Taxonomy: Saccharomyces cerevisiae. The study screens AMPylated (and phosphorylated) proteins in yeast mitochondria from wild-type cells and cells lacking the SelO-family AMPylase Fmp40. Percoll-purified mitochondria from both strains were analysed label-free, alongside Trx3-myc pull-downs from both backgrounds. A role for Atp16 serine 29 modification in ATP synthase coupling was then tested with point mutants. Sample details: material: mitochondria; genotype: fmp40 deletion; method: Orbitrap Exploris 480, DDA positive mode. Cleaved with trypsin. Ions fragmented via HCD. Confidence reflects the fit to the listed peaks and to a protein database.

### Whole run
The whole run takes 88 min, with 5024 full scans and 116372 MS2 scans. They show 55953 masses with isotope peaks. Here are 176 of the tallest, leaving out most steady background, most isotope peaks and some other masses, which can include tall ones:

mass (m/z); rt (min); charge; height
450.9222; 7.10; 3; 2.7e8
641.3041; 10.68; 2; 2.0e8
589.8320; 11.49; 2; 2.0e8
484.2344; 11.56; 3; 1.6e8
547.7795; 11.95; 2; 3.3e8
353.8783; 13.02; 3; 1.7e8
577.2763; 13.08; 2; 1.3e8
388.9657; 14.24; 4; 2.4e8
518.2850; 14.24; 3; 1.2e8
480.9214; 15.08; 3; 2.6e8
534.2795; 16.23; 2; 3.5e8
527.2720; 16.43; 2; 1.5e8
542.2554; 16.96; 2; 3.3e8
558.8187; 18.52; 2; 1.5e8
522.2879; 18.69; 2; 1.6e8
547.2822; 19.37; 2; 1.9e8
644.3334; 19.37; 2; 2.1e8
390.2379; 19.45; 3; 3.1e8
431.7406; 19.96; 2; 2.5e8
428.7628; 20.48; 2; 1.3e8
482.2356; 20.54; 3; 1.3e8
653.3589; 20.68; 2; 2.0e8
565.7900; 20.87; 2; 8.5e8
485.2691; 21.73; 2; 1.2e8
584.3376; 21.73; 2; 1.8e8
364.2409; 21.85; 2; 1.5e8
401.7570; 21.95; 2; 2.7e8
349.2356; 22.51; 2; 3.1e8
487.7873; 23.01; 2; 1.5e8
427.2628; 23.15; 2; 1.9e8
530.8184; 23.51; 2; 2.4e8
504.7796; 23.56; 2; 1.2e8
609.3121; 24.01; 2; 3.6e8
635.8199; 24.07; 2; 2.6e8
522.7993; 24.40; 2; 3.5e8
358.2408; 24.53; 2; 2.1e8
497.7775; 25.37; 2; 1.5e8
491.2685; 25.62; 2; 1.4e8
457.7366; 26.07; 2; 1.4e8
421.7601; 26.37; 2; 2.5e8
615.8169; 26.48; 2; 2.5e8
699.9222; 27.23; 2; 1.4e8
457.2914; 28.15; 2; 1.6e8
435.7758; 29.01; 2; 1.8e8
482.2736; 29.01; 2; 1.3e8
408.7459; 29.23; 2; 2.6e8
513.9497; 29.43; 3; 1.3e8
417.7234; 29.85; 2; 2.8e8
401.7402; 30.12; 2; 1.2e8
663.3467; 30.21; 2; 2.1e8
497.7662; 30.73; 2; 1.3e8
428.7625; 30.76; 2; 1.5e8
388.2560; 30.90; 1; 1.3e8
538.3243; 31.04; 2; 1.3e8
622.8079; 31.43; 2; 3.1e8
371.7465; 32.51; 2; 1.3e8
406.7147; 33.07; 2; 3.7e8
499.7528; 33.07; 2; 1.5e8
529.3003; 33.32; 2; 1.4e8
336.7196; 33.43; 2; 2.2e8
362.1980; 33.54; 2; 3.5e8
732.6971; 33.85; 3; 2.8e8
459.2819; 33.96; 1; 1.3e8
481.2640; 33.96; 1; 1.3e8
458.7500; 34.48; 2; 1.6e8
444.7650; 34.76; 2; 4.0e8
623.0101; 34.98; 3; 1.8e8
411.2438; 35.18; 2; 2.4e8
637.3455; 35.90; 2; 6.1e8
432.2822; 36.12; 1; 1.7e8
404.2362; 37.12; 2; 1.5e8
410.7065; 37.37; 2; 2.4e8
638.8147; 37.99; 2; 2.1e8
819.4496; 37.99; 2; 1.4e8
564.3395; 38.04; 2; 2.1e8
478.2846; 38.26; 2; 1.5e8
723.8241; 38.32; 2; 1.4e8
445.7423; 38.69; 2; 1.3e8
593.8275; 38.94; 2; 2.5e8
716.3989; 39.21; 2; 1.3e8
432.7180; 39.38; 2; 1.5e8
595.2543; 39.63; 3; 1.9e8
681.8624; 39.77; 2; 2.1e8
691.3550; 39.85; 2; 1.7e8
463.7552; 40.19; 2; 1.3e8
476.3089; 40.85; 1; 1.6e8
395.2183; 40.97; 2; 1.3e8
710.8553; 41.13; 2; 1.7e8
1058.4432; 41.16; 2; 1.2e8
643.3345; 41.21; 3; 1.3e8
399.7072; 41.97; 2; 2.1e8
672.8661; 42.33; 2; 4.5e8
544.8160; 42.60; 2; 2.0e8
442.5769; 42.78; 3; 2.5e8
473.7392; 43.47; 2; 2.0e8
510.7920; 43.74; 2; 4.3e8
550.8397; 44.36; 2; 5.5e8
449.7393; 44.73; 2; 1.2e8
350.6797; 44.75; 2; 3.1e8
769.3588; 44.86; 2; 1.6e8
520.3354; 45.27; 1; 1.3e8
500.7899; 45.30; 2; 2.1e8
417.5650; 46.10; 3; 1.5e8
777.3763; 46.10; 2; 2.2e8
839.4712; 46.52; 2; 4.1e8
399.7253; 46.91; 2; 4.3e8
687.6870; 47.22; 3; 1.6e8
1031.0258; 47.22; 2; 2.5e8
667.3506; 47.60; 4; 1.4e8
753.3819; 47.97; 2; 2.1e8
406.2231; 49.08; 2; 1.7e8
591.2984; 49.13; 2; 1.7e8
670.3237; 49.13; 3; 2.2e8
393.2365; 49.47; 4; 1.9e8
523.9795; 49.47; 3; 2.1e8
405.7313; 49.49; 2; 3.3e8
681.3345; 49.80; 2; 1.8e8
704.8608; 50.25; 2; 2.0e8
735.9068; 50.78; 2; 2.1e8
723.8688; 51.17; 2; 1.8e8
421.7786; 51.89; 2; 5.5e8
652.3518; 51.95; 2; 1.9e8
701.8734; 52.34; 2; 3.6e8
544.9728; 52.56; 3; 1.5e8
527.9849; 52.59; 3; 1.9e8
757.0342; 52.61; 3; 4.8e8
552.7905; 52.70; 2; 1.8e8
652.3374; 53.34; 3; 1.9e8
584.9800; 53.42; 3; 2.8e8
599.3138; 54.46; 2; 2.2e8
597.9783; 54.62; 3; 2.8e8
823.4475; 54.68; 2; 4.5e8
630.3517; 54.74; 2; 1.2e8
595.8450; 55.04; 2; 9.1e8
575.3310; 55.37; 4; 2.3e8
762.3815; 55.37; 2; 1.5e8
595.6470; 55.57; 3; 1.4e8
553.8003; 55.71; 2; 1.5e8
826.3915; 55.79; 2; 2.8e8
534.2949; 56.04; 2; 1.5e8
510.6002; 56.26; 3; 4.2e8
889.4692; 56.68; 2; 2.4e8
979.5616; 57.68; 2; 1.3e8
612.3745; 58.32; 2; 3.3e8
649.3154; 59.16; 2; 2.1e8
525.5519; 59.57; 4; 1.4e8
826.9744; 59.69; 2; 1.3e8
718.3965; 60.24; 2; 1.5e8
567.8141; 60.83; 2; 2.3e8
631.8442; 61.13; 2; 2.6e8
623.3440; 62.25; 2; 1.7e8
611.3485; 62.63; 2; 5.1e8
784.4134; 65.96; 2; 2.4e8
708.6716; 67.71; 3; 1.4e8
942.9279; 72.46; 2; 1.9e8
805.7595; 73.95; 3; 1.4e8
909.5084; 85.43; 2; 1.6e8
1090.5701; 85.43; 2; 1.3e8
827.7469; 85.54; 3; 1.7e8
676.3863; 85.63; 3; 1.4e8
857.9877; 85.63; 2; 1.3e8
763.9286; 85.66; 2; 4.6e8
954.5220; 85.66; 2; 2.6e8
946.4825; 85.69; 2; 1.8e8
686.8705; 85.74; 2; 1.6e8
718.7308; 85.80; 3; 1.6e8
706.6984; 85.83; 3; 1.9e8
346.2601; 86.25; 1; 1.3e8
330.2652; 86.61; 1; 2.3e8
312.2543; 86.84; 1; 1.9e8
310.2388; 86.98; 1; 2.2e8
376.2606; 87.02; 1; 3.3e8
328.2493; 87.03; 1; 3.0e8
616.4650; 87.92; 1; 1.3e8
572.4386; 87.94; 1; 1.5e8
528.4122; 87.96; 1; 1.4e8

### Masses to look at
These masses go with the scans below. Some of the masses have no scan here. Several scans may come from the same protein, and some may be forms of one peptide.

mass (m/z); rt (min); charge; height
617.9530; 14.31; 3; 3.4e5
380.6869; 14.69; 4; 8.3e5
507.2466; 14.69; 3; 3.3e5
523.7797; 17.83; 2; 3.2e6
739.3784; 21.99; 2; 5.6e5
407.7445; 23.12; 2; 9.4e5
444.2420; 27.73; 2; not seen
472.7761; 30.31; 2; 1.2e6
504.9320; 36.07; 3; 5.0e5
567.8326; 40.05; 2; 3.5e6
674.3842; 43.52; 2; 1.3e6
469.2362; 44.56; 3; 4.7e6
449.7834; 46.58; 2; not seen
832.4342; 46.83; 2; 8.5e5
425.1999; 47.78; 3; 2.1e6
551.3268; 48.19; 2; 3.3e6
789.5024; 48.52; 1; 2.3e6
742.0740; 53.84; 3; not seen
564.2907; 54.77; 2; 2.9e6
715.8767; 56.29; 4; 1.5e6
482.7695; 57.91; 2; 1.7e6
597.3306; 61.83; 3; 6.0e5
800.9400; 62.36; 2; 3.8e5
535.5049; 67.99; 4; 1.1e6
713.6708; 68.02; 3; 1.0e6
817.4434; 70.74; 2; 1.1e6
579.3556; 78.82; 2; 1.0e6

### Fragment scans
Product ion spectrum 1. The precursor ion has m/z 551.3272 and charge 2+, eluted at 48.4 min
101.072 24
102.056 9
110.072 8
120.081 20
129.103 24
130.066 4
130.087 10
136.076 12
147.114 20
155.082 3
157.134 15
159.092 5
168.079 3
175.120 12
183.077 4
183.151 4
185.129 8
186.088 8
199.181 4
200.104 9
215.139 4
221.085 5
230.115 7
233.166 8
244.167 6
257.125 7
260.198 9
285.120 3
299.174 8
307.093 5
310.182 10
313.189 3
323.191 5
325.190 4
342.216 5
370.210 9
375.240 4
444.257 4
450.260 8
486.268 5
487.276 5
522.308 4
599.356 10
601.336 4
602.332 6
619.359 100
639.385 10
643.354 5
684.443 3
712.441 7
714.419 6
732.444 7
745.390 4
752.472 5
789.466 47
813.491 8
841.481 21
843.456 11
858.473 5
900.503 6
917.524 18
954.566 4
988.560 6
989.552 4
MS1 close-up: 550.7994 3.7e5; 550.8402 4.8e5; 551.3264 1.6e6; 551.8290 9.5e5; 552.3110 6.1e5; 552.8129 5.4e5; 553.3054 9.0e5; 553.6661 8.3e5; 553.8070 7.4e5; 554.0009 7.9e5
Proposed sequence: LAQGIPFTVR
ID confidence: 99%
Protein: Glutamate--tRNA ligase, mitochondrial (MSE1, P48525)
Fragment matches:
Q immonium	101.072
F immonium	120.081
a2	157.134
y1	175.120
b2	185.129
internal-QG	186.088
internal-AQ	200.104
internal-AQG	257.125
internal-QGI	299.174
y5^2	310.182
b3	313.189
a4	342.216
b4	370.210
y3	375.240
y8-18^2	450.260
y9-17^2	486.268
y4	522.308
y5-17	602.332
y5	619.359
y6	732.444
y7	789.466
y8-17	900.503
y8	917.524
y9	988.560

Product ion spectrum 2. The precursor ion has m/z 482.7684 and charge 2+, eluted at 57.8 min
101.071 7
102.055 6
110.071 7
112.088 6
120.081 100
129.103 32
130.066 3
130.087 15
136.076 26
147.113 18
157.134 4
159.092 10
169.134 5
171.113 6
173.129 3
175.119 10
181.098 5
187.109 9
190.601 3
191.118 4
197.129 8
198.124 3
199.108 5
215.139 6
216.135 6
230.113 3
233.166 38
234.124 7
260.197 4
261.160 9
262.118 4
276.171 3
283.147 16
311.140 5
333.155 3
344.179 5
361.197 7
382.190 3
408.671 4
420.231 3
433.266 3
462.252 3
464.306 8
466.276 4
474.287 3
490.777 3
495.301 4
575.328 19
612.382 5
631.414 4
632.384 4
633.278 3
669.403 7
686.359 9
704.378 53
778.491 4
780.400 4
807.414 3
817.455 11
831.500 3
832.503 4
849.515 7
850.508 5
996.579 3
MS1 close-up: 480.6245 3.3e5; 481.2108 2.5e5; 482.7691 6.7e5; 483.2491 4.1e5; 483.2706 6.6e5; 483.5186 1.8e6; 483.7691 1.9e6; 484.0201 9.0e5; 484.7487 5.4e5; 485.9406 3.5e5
Proposed sequence: FLETIWR
ID confidence: 99%
Protein: Mitochondrial carrier protein MTM1 (MTM1, P53320)
Fragment matches:
E immonium	102.055
R-17 immonium	112.088
F immonium	120.081
W immonium	159.092
y1	175.119
internal-TI-18	197.129
internal-TI	215.139
a2	233.166
b2	261.160
y5-17^2	344.179
y2	361.197
y3	474.287
y4	575.328
y5-18	686.359
y5	704.378
y6	817.455

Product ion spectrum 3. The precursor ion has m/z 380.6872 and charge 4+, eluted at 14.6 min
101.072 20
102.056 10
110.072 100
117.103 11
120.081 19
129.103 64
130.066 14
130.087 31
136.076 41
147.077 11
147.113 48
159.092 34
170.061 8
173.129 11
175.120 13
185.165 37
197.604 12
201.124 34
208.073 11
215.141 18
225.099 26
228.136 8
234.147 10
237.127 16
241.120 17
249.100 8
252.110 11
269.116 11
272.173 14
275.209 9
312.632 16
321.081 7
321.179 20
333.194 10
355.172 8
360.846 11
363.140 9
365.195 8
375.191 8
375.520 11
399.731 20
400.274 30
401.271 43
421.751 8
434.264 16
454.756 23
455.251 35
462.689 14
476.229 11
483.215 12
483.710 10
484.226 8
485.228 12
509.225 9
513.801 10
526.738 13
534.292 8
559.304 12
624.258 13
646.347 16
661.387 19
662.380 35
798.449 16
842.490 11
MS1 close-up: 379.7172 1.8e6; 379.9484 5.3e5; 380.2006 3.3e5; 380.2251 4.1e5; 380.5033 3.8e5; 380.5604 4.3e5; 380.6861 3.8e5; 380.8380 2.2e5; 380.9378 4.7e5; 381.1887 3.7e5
Proposed sequence: SHFHDLQANHWK
ID confidence: 90%
Protein: tRNA-dihydrouridine(20) synthase [NAD(P)+] (SMM1, P53720)
Fragment matches:
Q immonium	101.072
H immonium	110.072
F immonium	120.081
y1-18	129.103
y1-17	130.087
y1	147.113
W immonium	159.092
b2	225.099
b5^2	312.632
y2	333.194
b4	509.225
b5	624.258

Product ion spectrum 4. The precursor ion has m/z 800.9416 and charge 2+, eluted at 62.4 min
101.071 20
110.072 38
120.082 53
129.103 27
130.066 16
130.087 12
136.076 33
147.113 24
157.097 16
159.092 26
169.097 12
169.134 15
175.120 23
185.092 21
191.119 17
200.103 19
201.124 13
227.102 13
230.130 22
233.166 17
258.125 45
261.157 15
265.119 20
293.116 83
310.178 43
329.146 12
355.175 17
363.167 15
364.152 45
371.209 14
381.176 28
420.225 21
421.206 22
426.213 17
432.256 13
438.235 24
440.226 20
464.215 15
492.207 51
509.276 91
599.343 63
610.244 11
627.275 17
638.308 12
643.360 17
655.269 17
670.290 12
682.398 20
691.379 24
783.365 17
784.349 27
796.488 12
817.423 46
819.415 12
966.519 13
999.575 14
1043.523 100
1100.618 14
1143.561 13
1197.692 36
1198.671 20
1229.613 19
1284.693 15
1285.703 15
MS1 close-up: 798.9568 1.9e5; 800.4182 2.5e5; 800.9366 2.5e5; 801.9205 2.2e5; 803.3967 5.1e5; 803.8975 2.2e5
Proposed sequence: FAPSPTGFLHLGSLR picked at isotope +1
ID confidence: 99%
Protein: Glutamate--tRNA ligase, mitochondrial (MSE1, P48525)
Fragment matches:
H immonium	110.072
F immonium	120.082
y1	175.120
a2	191.119
y4	432.256
y11^2	599.343
y6	682.398
y13^2	691.379
y9	999.575
y10	1100.618
y11	1197.692
y12	1284.693
y12 iso1	1285.703

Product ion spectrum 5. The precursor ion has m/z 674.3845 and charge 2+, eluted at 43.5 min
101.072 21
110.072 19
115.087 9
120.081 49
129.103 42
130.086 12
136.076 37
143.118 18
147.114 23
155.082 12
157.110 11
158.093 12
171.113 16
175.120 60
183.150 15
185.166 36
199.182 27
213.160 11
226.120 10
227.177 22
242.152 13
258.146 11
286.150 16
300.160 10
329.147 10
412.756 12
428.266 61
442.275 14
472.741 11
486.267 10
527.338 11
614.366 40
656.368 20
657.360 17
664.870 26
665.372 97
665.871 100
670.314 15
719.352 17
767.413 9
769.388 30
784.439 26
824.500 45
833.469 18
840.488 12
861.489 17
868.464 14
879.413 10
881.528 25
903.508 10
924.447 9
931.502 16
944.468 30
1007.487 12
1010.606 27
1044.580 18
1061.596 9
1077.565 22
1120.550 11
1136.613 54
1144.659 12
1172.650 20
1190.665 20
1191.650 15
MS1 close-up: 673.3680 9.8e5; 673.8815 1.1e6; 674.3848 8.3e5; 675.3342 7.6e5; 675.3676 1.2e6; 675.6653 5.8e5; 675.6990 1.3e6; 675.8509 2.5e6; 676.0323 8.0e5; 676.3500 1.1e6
Proposed sequence: RLSEGLQFLQR picked at isotope +1
ID confidence: 99%
Protein: Glutamate--tRNA ligase, mitochondrial (MSE1, P48525)
Fragment matches:
Q immonium	101.072
F immonium	120.081
y1-18	157.110
y1-17	158.093
y1	175.120
y2-17	286.150
b4	486.267
b6	656.368
p-18^2	664.870
p-17^2	665.372
p-17^2 iso1	665.871
b7-17	767.413
b7	784.439
y7	861.489
a8	903.508
b8	931.502
b9	1044.580
y9	1077.565
b10	1172.650
y10	1190.665

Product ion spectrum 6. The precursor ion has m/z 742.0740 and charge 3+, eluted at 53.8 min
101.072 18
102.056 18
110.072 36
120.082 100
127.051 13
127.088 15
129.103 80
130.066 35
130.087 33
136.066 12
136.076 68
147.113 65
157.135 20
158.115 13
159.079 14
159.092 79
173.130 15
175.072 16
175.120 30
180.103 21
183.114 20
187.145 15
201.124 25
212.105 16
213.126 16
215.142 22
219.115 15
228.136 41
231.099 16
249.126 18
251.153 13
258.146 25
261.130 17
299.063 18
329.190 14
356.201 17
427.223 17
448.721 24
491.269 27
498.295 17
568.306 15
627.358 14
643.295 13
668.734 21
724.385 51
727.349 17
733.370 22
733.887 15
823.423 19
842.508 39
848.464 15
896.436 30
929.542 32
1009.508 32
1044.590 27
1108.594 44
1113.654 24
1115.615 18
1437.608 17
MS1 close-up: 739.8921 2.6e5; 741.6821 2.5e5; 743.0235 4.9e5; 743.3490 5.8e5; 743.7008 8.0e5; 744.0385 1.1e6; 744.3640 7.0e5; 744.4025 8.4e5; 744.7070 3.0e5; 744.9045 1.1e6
Proposed sequence: LM[+15.9949]ALAHGADLVWSPEIIDKK picked at isotope +1
ID confidence: 90%
Protein: tRNA-dihydrouridine(20) synthase [NAD(P)+] (SMM1, P53720)
Fragment matches:
E immonium	102.056
H immonium	110.072
y1-18	129.103
y1-17	130.087
y1	147.113
W immonium	159.092
b2	261.130
internal-SPEI	427.223
b9^2	448.721
internal-PEIID	568.306
y7	842.508
b9	896.436
y8	929.542
b10	1009.508
b11-64	1044.590
b11	1108.594
y9	1115.615

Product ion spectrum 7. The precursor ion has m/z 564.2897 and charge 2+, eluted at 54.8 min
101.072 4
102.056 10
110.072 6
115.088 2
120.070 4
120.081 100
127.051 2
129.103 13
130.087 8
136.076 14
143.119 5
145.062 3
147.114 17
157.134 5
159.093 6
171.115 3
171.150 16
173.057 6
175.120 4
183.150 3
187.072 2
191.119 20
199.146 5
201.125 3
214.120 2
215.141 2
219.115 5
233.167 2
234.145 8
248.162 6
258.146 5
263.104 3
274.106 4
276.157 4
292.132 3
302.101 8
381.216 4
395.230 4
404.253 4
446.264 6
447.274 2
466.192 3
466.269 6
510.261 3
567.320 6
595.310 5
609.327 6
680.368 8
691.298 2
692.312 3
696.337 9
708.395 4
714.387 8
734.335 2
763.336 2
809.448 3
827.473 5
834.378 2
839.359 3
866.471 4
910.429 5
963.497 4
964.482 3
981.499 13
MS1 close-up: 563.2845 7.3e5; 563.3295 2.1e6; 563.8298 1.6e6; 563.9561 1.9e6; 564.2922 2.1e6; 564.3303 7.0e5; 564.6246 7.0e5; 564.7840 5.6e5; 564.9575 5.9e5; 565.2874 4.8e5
Proposed sequence: FNGTLEAFTK
ID confidence: 90%
Protein: Mitochondrial carrier protein MTM1 (MTM1, P53320)
Fragment matches:
E immonium	102.056
F immonium	120.081
y1-18	129.103
y1-17	130.087
y1	147.114
y2	248.162
y3	395.230
y4	466.269
y5	595.310
y6	708.395
y7	809.448
y8	866.471
y9-17	963.497
Another precursor seems to contribute: DGELFYGLSK (2+, m/z 564.79): b2 173.057, y2 234.145, b3 302.101, y4 404.253, y5 567.320, y6 714.387, y7 827.473

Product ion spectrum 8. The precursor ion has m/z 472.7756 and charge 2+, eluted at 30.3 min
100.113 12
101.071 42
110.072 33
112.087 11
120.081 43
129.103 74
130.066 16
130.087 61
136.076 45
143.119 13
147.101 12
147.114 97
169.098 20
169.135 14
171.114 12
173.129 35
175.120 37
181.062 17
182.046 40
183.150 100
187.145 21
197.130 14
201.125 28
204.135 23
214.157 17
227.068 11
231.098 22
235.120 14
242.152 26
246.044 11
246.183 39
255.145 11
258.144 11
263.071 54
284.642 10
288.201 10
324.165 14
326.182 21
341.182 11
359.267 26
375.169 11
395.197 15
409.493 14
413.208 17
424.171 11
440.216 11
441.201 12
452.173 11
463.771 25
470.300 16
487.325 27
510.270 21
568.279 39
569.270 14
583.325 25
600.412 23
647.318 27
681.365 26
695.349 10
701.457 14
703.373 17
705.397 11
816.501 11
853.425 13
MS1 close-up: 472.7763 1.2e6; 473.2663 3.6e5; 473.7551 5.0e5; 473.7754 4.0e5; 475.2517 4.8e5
Proposed sequence: QDTLQLVK
ID confidence: 99%
Protein: tRNA-dihydrouridine(20) synthase [NAD(P)+] (SMM1, P53720)
Fragment matches:
a1	101.071
y1-18	129.103
y1-17	130.087
y1	147.114
b2-17	227.068
y2	246.183
y3	359.267
b4-18	440.216
b4-17	441.201
p-18^2	463.771
y4-17	470.300
y4	487.325
b5-18	568.279
y5	600.412
b6-18	681.365
y6	701.457

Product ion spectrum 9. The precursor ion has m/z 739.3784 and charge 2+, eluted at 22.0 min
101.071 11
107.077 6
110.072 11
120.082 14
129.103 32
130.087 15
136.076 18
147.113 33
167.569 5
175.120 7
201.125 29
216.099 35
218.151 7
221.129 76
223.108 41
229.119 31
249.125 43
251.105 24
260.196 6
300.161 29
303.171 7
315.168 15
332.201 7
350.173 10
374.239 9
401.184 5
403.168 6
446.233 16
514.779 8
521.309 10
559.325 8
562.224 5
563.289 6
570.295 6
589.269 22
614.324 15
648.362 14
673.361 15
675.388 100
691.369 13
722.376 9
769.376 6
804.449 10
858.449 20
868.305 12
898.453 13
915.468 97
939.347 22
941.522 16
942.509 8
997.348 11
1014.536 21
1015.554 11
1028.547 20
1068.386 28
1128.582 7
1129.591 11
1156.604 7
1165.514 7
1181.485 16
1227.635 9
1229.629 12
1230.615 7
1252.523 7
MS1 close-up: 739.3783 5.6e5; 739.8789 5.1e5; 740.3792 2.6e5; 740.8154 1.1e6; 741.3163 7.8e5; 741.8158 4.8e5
Proposed sequence: TFTNVGGQNLNNAK
ID confidence: 99%
Protein: Mitochondrial carrier protein MTM1 (MTM1, P53320)
Fragment matches:
Q immonium	101.071
F immonium	120.082
y1-18	129.103
y1-17	130.087
y1	147.113
y2-17	201.125
y2	218.151
a2	221.129
b2	249.125
y3-17	315.168
b3	350.173
y4	446.233
y5	559.325
b5	563.289
y6	673.361
y8	858.449
y9-17	898.453
y9	915.468
y10	1014.536
y11	1128.582
y12	1229.629

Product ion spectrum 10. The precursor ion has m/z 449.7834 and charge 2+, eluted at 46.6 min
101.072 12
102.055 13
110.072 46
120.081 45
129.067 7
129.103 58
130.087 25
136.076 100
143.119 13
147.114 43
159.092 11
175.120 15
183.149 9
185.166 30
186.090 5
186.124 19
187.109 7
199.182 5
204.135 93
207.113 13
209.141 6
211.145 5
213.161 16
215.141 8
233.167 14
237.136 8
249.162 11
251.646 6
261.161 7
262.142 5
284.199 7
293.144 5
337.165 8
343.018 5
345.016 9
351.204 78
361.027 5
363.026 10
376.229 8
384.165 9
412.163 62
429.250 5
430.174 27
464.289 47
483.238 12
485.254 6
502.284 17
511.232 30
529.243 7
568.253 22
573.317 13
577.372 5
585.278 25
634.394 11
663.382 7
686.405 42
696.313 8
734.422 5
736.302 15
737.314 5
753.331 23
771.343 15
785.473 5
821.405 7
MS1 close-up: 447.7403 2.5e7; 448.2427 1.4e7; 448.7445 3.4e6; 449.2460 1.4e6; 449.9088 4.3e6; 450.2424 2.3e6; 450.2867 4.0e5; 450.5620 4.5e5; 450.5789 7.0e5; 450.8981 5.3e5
Proposed sequence: LVLAPMVR
ID confidence: 90%
Protein: tRNA-dihydrouridine(20) synthase [NAD(P)+] (SMM1, P53720)
Fragment matches:
y1	175.120
a2	185.166
b2	213.161
y4^2	251.646
y4-17	485.254
y4	502.284
y5	573.317
y6	686.405
y7	785.473
Another precursor seems to contribute: EYHVGQGLLFGK (3+, m/z 449.91): y1 147.114, y2 204.135, y3 351.204, b3 430.174, y4 464.289, b4 529.243, y5 577.372, y6 634.394, b7 771.343

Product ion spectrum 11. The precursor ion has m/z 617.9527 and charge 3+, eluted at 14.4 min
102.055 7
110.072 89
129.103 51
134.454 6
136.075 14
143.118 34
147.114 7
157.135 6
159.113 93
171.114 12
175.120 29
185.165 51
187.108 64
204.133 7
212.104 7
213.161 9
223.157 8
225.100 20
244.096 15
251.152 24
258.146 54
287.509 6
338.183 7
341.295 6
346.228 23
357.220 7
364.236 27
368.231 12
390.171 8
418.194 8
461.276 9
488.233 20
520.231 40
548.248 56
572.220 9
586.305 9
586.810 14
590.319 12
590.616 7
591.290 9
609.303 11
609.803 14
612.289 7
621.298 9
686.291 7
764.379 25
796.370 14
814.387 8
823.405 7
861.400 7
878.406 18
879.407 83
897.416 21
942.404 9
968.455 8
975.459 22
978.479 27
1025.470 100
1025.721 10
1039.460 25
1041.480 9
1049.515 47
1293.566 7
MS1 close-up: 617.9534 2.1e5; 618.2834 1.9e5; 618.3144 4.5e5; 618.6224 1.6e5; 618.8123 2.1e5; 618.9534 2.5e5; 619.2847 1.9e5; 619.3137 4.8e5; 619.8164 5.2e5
Proposed sequence: HSAM[+15.9949]ELKPPSM[+15.9949]ASYDR
ID confidence: 90%
Protein: Glutamate--tRNA ligase, mitochondrial (MSE1, P48525)
Fragment matches:
E immonium	102.055
H immonium	110.072
Y immonium	136.075
y1	175.120
b2	225.100
y9-64^2	488.233
y9^2	520.231
b5	572.220
b11-18^2	612.289
b11^2	621.298
b7-17	796.370
y14^2	814.387
y8-64	878.406
y8	942.404
y9-64	975.459
y9	1039.460

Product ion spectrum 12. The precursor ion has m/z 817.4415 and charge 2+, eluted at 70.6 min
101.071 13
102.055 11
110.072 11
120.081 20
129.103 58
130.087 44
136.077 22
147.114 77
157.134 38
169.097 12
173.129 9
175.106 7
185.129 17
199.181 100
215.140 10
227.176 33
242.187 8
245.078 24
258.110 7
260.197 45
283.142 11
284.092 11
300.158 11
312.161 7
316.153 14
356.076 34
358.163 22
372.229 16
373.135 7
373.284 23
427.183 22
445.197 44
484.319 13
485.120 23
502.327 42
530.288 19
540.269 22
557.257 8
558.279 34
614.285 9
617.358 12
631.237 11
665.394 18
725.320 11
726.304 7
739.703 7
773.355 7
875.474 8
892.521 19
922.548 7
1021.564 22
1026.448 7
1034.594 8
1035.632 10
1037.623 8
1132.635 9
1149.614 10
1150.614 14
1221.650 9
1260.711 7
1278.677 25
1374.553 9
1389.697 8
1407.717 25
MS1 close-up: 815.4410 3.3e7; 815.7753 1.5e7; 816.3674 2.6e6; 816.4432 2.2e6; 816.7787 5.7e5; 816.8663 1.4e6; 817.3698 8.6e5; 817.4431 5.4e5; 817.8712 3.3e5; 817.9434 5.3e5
Proposed sequence: LIEGAEENIYEILK
ID confidence: 99%
Protein: Glutamate--tRNA ligase, mitochondrial (MSE1, P48525)
Fragment matches:
E immonium	102.055
y1-18	129.103
y1-17	130.087
Y immonium	136.077
y1	147.114
a2	199.181
b2	227.176
y2-18	242.187
internal-EGA	258.110
y2	260.197
internal-IEG	300.158
y3	373.284
y4-18	484.319
y4	502.327
y5	665.394
y7	892.521
y8	1021.564
y9	1150.614
y10	1221.650
y11	1278.677
y12-18	1389.697
y12	1407.717

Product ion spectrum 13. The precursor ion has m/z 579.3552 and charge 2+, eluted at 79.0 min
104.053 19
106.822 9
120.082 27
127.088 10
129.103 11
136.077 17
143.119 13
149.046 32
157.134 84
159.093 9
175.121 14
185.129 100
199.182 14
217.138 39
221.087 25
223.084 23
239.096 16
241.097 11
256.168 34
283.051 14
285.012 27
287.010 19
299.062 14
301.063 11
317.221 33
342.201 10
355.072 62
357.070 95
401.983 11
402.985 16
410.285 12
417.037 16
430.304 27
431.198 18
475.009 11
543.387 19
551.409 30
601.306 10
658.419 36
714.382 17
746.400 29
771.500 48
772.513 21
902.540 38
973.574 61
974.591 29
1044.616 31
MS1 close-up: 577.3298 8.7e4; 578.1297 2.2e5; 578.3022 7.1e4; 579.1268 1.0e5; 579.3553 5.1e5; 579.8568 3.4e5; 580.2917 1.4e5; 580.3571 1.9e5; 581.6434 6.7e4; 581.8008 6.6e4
Proposed sequence: IAAMIDILGIK
ID confidence: 99%
Protein: Glutamate--tRNA ligase, mitochondrial (MSE1, P48525)
Fragment matches:
M immonium	104.053
y1-18	129.103
a2	157.134
b2	185.129
b3	256.168
y3	317.221
internal-IDI	342.201
y4	430.304
internal-AMID	431.198
y5	543.387
y6	658.419
y7	771.500
y8	902.540
y9	973.574
y10	1044.616

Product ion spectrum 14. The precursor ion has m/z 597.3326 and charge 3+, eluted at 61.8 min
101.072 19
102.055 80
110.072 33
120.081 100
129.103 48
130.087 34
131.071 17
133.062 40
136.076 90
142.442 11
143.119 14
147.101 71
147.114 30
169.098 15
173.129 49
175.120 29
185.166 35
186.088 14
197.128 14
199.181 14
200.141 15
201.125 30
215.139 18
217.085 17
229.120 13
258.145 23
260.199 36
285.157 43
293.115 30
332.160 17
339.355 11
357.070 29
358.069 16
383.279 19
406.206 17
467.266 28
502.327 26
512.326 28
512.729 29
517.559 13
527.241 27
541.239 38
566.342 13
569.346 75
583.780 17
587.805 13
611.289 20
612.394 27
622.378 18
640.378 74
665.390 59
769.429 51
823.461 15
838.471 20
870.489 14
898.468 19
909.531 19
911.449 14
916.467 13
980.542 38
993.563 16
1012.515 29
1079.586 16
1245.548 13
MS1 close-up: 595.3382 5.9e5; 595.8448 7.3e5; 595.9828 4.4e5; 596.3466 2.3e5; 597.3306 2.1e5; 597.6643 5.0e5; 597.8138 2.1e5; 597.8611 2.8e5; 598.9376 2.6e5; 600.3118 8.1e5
Compared with scan 12, this peptide measures about 156.11 Da heavier. Shared peaks include that scan's y1, y2, y4 and y5. Moved by the same mass: scan 12's b2 to 383.279 (b3 here).
Proposed sequence: RLIEGAEENIYEILK
ID confidence: 99%
Protein: Glutamate--tRNA ligase, mitochondrial (MSE1, P48525)
Fragment matches:
E immonium	102.055
y1-18	129.103
y1-17	130.087
Y immonium	136.076
y1	147.114
y2	260.199
b3	383.279
y4	502.327
b4	512.326
b5	569.346
b6-18	622.378
b6	640.378
y5	665.390
b7	769.429
b8	898.468
b9	1012.515

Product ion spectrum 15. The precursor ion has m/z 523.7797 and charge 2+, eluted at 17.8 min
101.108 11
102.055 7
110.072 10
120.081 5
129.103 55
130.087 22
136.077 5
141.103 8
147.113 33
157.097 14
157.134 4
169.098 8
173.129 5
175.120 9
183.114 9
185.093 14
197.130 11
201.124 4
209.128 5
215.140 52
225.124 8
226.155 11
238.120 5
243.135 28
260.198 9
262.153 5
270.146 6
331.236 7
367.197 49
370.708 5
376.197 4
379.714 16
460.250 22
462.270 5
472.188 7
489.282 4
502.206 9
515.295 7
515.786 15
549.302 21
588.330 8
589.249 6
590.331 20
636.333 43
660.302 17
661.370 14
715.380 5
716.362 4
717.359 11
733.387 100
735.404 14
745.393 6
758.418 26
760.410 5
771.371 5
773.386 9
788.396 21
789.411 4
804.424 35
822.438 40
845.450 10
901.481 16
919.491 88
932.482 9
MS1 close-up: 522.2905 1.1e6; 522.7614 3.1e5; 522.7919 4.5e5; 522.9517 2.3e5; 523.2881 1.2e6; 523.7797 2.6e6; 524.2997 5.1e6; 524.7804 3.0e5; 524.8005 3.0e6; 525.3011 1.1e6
Proposed sequence: ELAPSSSLSR
ID confidence: 99%
Protein: Uncharacterized protein YFR035W-A (YFR035W-A, P9WEJ4)
Fragment matches:
a1	102.055
y1	175.120
a2	215.140
b2-18	225.124
b2	243.135
y2	262.153
y7^2	367.197
y4	462.270
y5	549.302
y6	636.333
y7-18	715.380
y7-17	716.362
y7	733.387
y8	804.424
Another precursor seems to contribute: LSSPATLNSR (2+, m/z 523.29): b2 201.124, y3 376.197, y4 489.282, y5 590.331, y6 661.370, y7 758.418, y8 845.450, y9 932.482

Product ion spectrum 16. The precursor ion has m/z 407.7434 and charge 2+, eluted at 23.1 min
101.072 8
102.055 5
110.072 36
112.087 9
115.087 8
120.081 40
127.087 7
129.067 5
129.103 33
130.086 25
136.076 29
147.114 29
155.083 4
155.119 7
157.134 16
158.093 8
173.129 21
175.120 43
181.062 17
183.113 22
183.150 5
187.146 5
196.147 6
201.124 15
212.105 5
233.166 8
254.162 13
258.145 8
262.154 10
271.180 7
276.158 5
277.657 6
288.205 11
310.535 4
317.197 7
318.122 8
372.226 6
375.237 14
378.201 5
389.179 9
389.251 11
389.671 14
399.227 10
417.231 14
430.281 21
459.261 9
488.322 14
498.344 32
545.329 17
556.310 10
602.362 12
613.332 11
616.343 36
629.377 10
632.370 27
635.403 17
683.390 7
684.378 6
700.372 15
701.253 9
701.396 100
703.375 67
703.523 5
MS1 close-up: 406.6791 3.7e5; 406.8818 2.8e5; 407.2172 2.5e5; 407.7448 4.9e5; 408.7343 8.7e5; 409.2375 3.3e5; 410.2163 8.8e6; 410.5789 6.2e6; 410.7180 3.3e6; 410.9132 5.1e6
Proposed sequence: ISGAPTLR
ID confidence: 85%
Protein: Vacuolar transporter chaperone 3 complex subunit 3 (VTC3, Q02725)
Fragment matches:
R-17 immonium	112.087
y1-17	158.093
a2	173.129
y1	175.120
b2-18	183.113
b2	201.124
b3	258.145
y2-17	271.180
y2	288.205
y3-17	372.226
y3	389.251
p-17^2	399.227
y7-18	683.390
y7-17	684.378
y7	701.396

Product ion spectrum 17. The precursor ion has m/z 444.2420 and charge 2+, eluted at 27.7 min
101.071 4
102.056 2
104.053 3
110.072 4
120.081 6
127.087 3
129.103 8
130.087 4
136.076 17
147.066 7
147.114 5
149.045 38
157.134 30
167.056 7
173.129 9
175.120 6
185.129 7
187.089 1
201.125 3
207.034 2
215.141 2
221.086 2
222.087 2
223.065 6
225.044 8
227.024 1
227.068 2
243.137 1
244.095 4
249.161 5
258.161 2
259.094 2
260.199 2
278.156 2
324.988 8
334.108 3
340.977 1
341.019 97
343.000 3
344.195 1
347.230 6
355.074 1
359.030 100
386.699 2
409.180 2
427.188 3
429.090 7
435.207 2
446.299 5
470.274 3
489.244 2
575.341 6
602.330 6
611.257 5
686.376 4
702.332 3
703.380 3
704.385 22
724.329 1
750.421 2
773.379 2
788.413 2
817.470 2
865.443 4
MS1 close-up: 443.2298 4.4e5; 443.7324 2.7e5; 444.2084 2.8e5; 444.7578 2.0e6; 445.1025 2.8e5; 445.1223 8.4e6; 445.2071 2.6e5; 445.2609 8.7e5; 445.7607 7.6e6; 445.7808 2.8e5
Proposed sequence: VWLANER
ID confidence: 90%
Protein: Vacuolar transporter chaperone 3 complex subunit 3 (VTC3, Q02725) (or a close relative)
Fragment matches:
E immonium	102.056
y1	175.120
a2	258.161
b4	470.274
y4	489.244
y5	602.330
y6	788.413

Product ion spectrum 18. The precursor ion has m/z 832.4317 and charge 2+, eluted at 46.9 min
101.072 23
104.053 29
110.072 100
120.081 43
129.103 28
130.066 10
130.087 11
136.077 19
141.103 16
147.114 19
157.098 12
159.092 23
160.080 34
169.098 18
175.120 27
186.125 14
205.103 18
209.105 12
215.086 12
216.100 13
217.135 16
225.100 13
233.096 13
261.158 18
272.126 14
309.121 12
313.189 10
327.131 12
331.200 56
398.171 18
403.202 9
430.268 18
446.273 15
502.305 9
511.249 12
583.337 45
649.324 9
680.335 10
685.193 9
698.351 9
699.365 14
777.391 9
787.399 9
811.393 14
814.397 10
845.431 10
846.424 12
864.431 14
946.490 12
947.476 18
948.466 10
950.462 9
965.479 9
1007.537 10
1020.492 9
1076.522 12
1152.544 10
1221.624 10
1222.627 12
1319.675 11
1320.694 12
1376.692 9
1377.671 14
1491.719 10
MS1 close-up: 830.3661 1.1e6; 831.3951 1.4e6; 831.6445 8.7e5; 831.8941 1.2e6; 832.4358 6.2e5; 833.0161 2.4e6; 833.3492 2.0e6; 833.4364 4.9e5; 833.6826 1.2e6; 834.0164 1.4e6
Proposed sequence: ENTALQTVDYVVPSK
ID confidence: 90%
Protein: tRNA-dihydrouridine(20) synthase [NAD(P)+] (SMM1, P53720)
Fragment matches:
Q immonium	101.072
y1-18	129.103
y1-17	130.087
Y immonium	136.077
y1	147.114
a2	216.100
y3-18	313.189
b3-18	327.131
y3	331.200
b4-18	398.171
y4	430.268
b5-18	511.249
y9	1007.537

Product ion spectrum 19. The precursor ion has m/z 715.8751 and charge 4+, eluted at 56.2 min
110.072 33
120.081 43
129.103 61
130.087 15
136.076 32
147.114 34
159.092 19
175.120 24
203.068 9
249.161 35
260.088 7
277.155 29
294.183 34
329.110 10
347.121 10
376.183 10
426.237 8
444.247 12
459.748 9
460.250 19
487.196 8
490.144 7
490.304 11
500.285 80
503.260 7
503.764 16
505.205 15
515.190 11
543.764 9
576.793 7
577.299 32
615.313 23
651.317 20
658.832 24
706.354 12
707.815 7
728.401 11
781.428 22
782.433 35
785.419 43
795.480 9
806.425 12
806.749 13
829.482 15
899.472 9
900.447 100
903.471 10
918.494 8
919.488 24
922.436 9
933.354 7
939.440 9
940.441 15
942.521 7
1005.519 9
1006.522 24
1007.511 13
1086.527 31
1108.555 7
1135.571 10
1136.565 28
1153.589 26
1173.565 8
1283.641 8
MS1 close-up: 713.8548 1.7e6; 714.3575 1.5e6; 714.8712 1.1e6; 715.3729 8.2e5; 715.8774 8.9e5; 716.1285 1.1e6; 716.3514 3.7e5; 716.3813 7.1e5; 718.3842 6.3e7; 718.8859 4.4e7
Proposed sequence: SDKLPTYHLANVVDDHLM[+15.9949]GITHVIR
ID confidence: 90%
Protein: Glutamate--tRNA ligase, mitochondrial (MSE1, P48525)
Fragment matches:
H immonium	110.072
Y immonium	136.076
y1	175.120
b2	203.068
b4-18	426.237
b4	444.247
y7	795.480
y21^3	806.425
y16^2	903.471
y8	942.521

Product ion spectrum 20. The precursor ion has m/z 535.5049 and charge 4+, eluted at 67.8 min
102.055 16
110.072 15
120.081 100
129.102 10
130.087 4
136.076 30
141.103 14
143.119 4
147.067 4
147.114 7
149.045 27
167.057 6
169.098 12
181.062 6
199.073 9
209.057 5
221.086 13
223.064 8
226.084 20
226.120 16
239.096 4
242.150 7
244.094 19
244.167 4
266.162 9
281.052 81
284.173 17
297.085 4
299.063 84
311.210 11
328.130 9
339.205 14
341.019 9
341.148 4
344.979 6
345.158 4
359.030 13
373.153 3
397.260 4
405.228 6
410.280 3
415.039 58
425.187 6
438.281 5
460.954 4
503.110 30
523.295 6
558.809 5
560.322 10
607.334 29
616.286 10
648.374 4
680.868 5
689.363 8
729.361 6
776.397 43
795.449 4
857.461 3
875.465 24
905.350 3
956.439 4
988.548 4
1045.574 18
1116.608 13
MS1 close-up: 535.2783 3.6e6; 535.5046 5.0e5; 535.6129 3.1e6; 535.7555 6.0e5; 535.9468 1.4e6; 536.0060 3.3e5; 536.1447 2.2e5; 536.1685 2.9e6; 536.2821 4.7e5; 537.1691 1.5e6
Proposed sequence: INDFHDEFYYFFEKPK
ID confidence: 90%
Protein: Glutamate--tRNA ligase, mitochondrial (MSE1, P48525)
Fragment matches:
E immonium	102.055
H immonium	110.072
F immonium	120.081
y1-18	129.102
y1-17	130.087
Y immonium	136.076
y1	147.114
y4-18^2	242.150
y2	244.167
y5	648.374
y6	795.449
y14^2	956.439

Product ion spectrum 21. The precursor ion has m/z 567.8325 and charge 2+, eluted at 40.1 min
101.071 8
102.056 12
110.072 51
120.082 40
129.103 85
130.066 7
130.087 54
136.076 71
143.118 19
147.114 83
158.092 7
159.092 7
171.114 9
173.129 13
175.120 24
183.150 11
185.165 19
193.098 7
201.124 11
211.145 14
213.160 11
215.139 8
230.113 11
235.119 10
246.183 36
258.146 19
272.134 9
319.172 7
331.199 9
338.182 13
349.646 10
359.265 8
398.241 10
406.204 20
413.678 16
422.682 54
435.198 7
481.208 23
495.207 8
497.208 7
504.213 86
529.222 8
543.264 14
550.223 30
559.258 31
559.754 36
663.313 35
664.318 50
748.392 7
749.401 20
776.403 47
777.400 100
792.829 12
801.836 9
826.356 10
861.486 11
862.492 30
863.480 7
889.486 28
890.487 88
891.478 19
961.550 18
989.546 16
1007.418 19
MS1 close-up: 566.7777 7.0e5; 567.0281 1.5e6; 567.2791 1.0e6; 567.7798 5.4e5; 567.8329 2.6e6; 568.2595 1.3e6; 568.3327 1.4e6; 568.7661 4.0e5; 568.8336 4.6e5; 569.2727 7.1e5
Proposed sequence: RYDDLILVK
ID confidence: 99%
Protein: Glutamate--tRNA ligase, mitochondrial (MSE1, P48525)
Fragment matches:
y1-18	129.103
y1-17	130.087
Y immonium	136.076
y1	147.114
y2	246.183
y3	359.265
b3	435.198
b4	550.223
b5	663.313
b6	776.403
a7	861.486
b7	889.486

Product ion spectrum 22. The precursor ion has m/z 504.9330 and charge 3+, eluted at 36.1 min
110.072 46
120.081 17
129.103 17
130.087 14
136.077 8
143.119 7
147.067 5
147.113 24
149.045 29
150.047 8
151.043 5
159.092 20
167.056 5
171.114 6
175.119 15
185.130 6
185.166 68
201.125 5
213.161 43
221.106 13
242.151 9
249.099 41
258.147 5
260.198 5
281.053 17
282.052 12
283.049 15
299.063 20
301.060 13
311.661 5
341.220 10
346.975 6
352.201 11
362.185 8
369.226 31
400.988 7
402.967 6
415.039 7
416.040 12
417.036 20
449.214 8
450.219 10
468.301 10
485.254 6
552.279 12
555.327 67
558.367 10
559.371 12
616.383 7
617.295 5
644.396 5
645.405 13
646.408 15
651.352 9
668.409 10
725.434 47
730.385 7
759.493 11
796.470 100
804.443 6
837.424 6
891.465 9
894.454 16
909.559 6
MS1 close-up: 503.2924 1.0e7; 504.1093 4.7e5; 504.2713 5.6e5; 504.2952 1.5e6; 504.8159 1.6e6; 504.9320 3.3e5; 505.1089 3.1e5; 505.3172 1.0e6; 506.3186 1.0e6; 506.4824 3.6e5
Proposed sequence: HFSIHSGMGSALLR
ID confidence: 90%
Protein: tRNA-dihydrouridine(20) synthase [NAD(P)+] (SMM1, P53720)
Fragment matches:
H immonium	110.072
F immonium	120.081
y1	175.119
b5^2	311.661
b8^2	449.214
b4	485.254
y6	616.383
y7-17	730.385
y8	804.443
y9	891.465
Another precursor seems to contribute: VLAGISVPPR (2+, m/z 504.81): b2 213.161, b4 341.220, y3 369.226, y5 555.327, y6 668.409, y7 725.434, y8 796.470, y9 909.559

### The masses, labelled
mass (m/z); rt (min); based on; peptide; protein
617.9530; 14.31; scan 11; HSAM[+15.9949]ELKPPSM[+15.9949]ASYDR; MSE1
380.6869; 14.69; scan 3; SHFHDLQANHWK; SMM1
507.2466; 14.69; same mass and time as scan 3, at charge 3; SHFHDLQANHWK; SMM1
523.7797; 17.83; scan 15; ELAPSSSLSR; YFR035W-A
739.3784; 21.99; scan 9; TFTNVGGQNLNNAK; MTM1
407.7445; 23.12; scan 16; ISGAPTLR; VTC3
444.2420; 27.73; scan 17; VWLANER; VTC3 (or a close relative)
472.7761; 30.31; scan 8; QDTLQLVK; SMM1
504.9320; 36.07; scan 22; HFSIHSGMGSALLR; SMM1
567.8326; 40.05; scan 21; RYDDLILVK; MSE1
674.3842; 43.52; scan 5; RLSEGLQFLQR picked at isotope +1; MSE1
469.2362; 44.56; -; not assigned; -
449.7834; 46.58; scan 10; LVLAPMVR; SMM1
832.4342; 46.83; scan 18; ENTALQTVDYVVPSK; SMM1
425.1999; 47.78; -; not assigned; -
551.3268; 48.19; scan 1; LAQGIPFTVR; MSE1
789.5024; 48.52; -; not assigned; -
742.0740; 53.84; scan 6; LM[+15.9949]ALAHGADLVWSPEIIDKK picked at isotope +1; SMM1
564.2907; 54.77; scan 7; FNGTLEAFTK; MTM1
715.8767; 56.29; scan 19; SDKLPTYHLANVVDDHLM[+15.9949]GITHVIR; MSE1
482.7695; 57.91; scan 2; FLETIWR; MTM1
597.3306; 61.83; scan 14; RLIEGAEENIYEILK; MSE1
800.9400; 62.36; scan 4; FAPSPTGFLHLGSLR picked at isotope +1; MSE1
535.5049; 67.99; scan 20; INDFHDEFYYFFEKPK; MSE1
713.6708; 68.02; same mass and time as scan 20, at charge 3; INDFHDEFYYFFEKPK; MSE1
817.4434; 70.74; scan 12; LIEGAEENIYEILK; MSE1
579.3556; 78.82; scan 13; IAAMIDILGIK; MSE1

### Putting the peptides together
- Scans 1, 4, 5, 11, 12, 13, 14, 19, 20 and 21: 10 peptides of Glutamate--tRNA ligase, mitochondrial (MSE1, P48525). These scans cover residues 49-63, 90-104, 152-167, 181-190, 220-253, 420-435, 508-518 and 523-533 of its 536 residues.
- Scans 2, 7 and 9: 3 peptides of Mitochondrial carrier protein MTM1 (MTM1, P53320). These scans cover residues 69-82, 102-111 and 318-324 of its 366 residues.
- Scans 3, 6, 8, 10, 18 and 22: 6 peptides of tRNA-dihydrouridine(20) synthase [NAD(P)+] (SMM1, P53720). These scans cover residues 8-15, 23-42, 50-64, 120-133, 168-175 and 229-240 of its 384 residues.
- Scans 16 and 17: 2 peptides of Vacuolar transporter chaperone 3 complex subunit 3 (VTC3, Q02725). These scans cover residues 316-323 and 699-705 of its 835 residues. 1 of the peptides could also come from a close relative.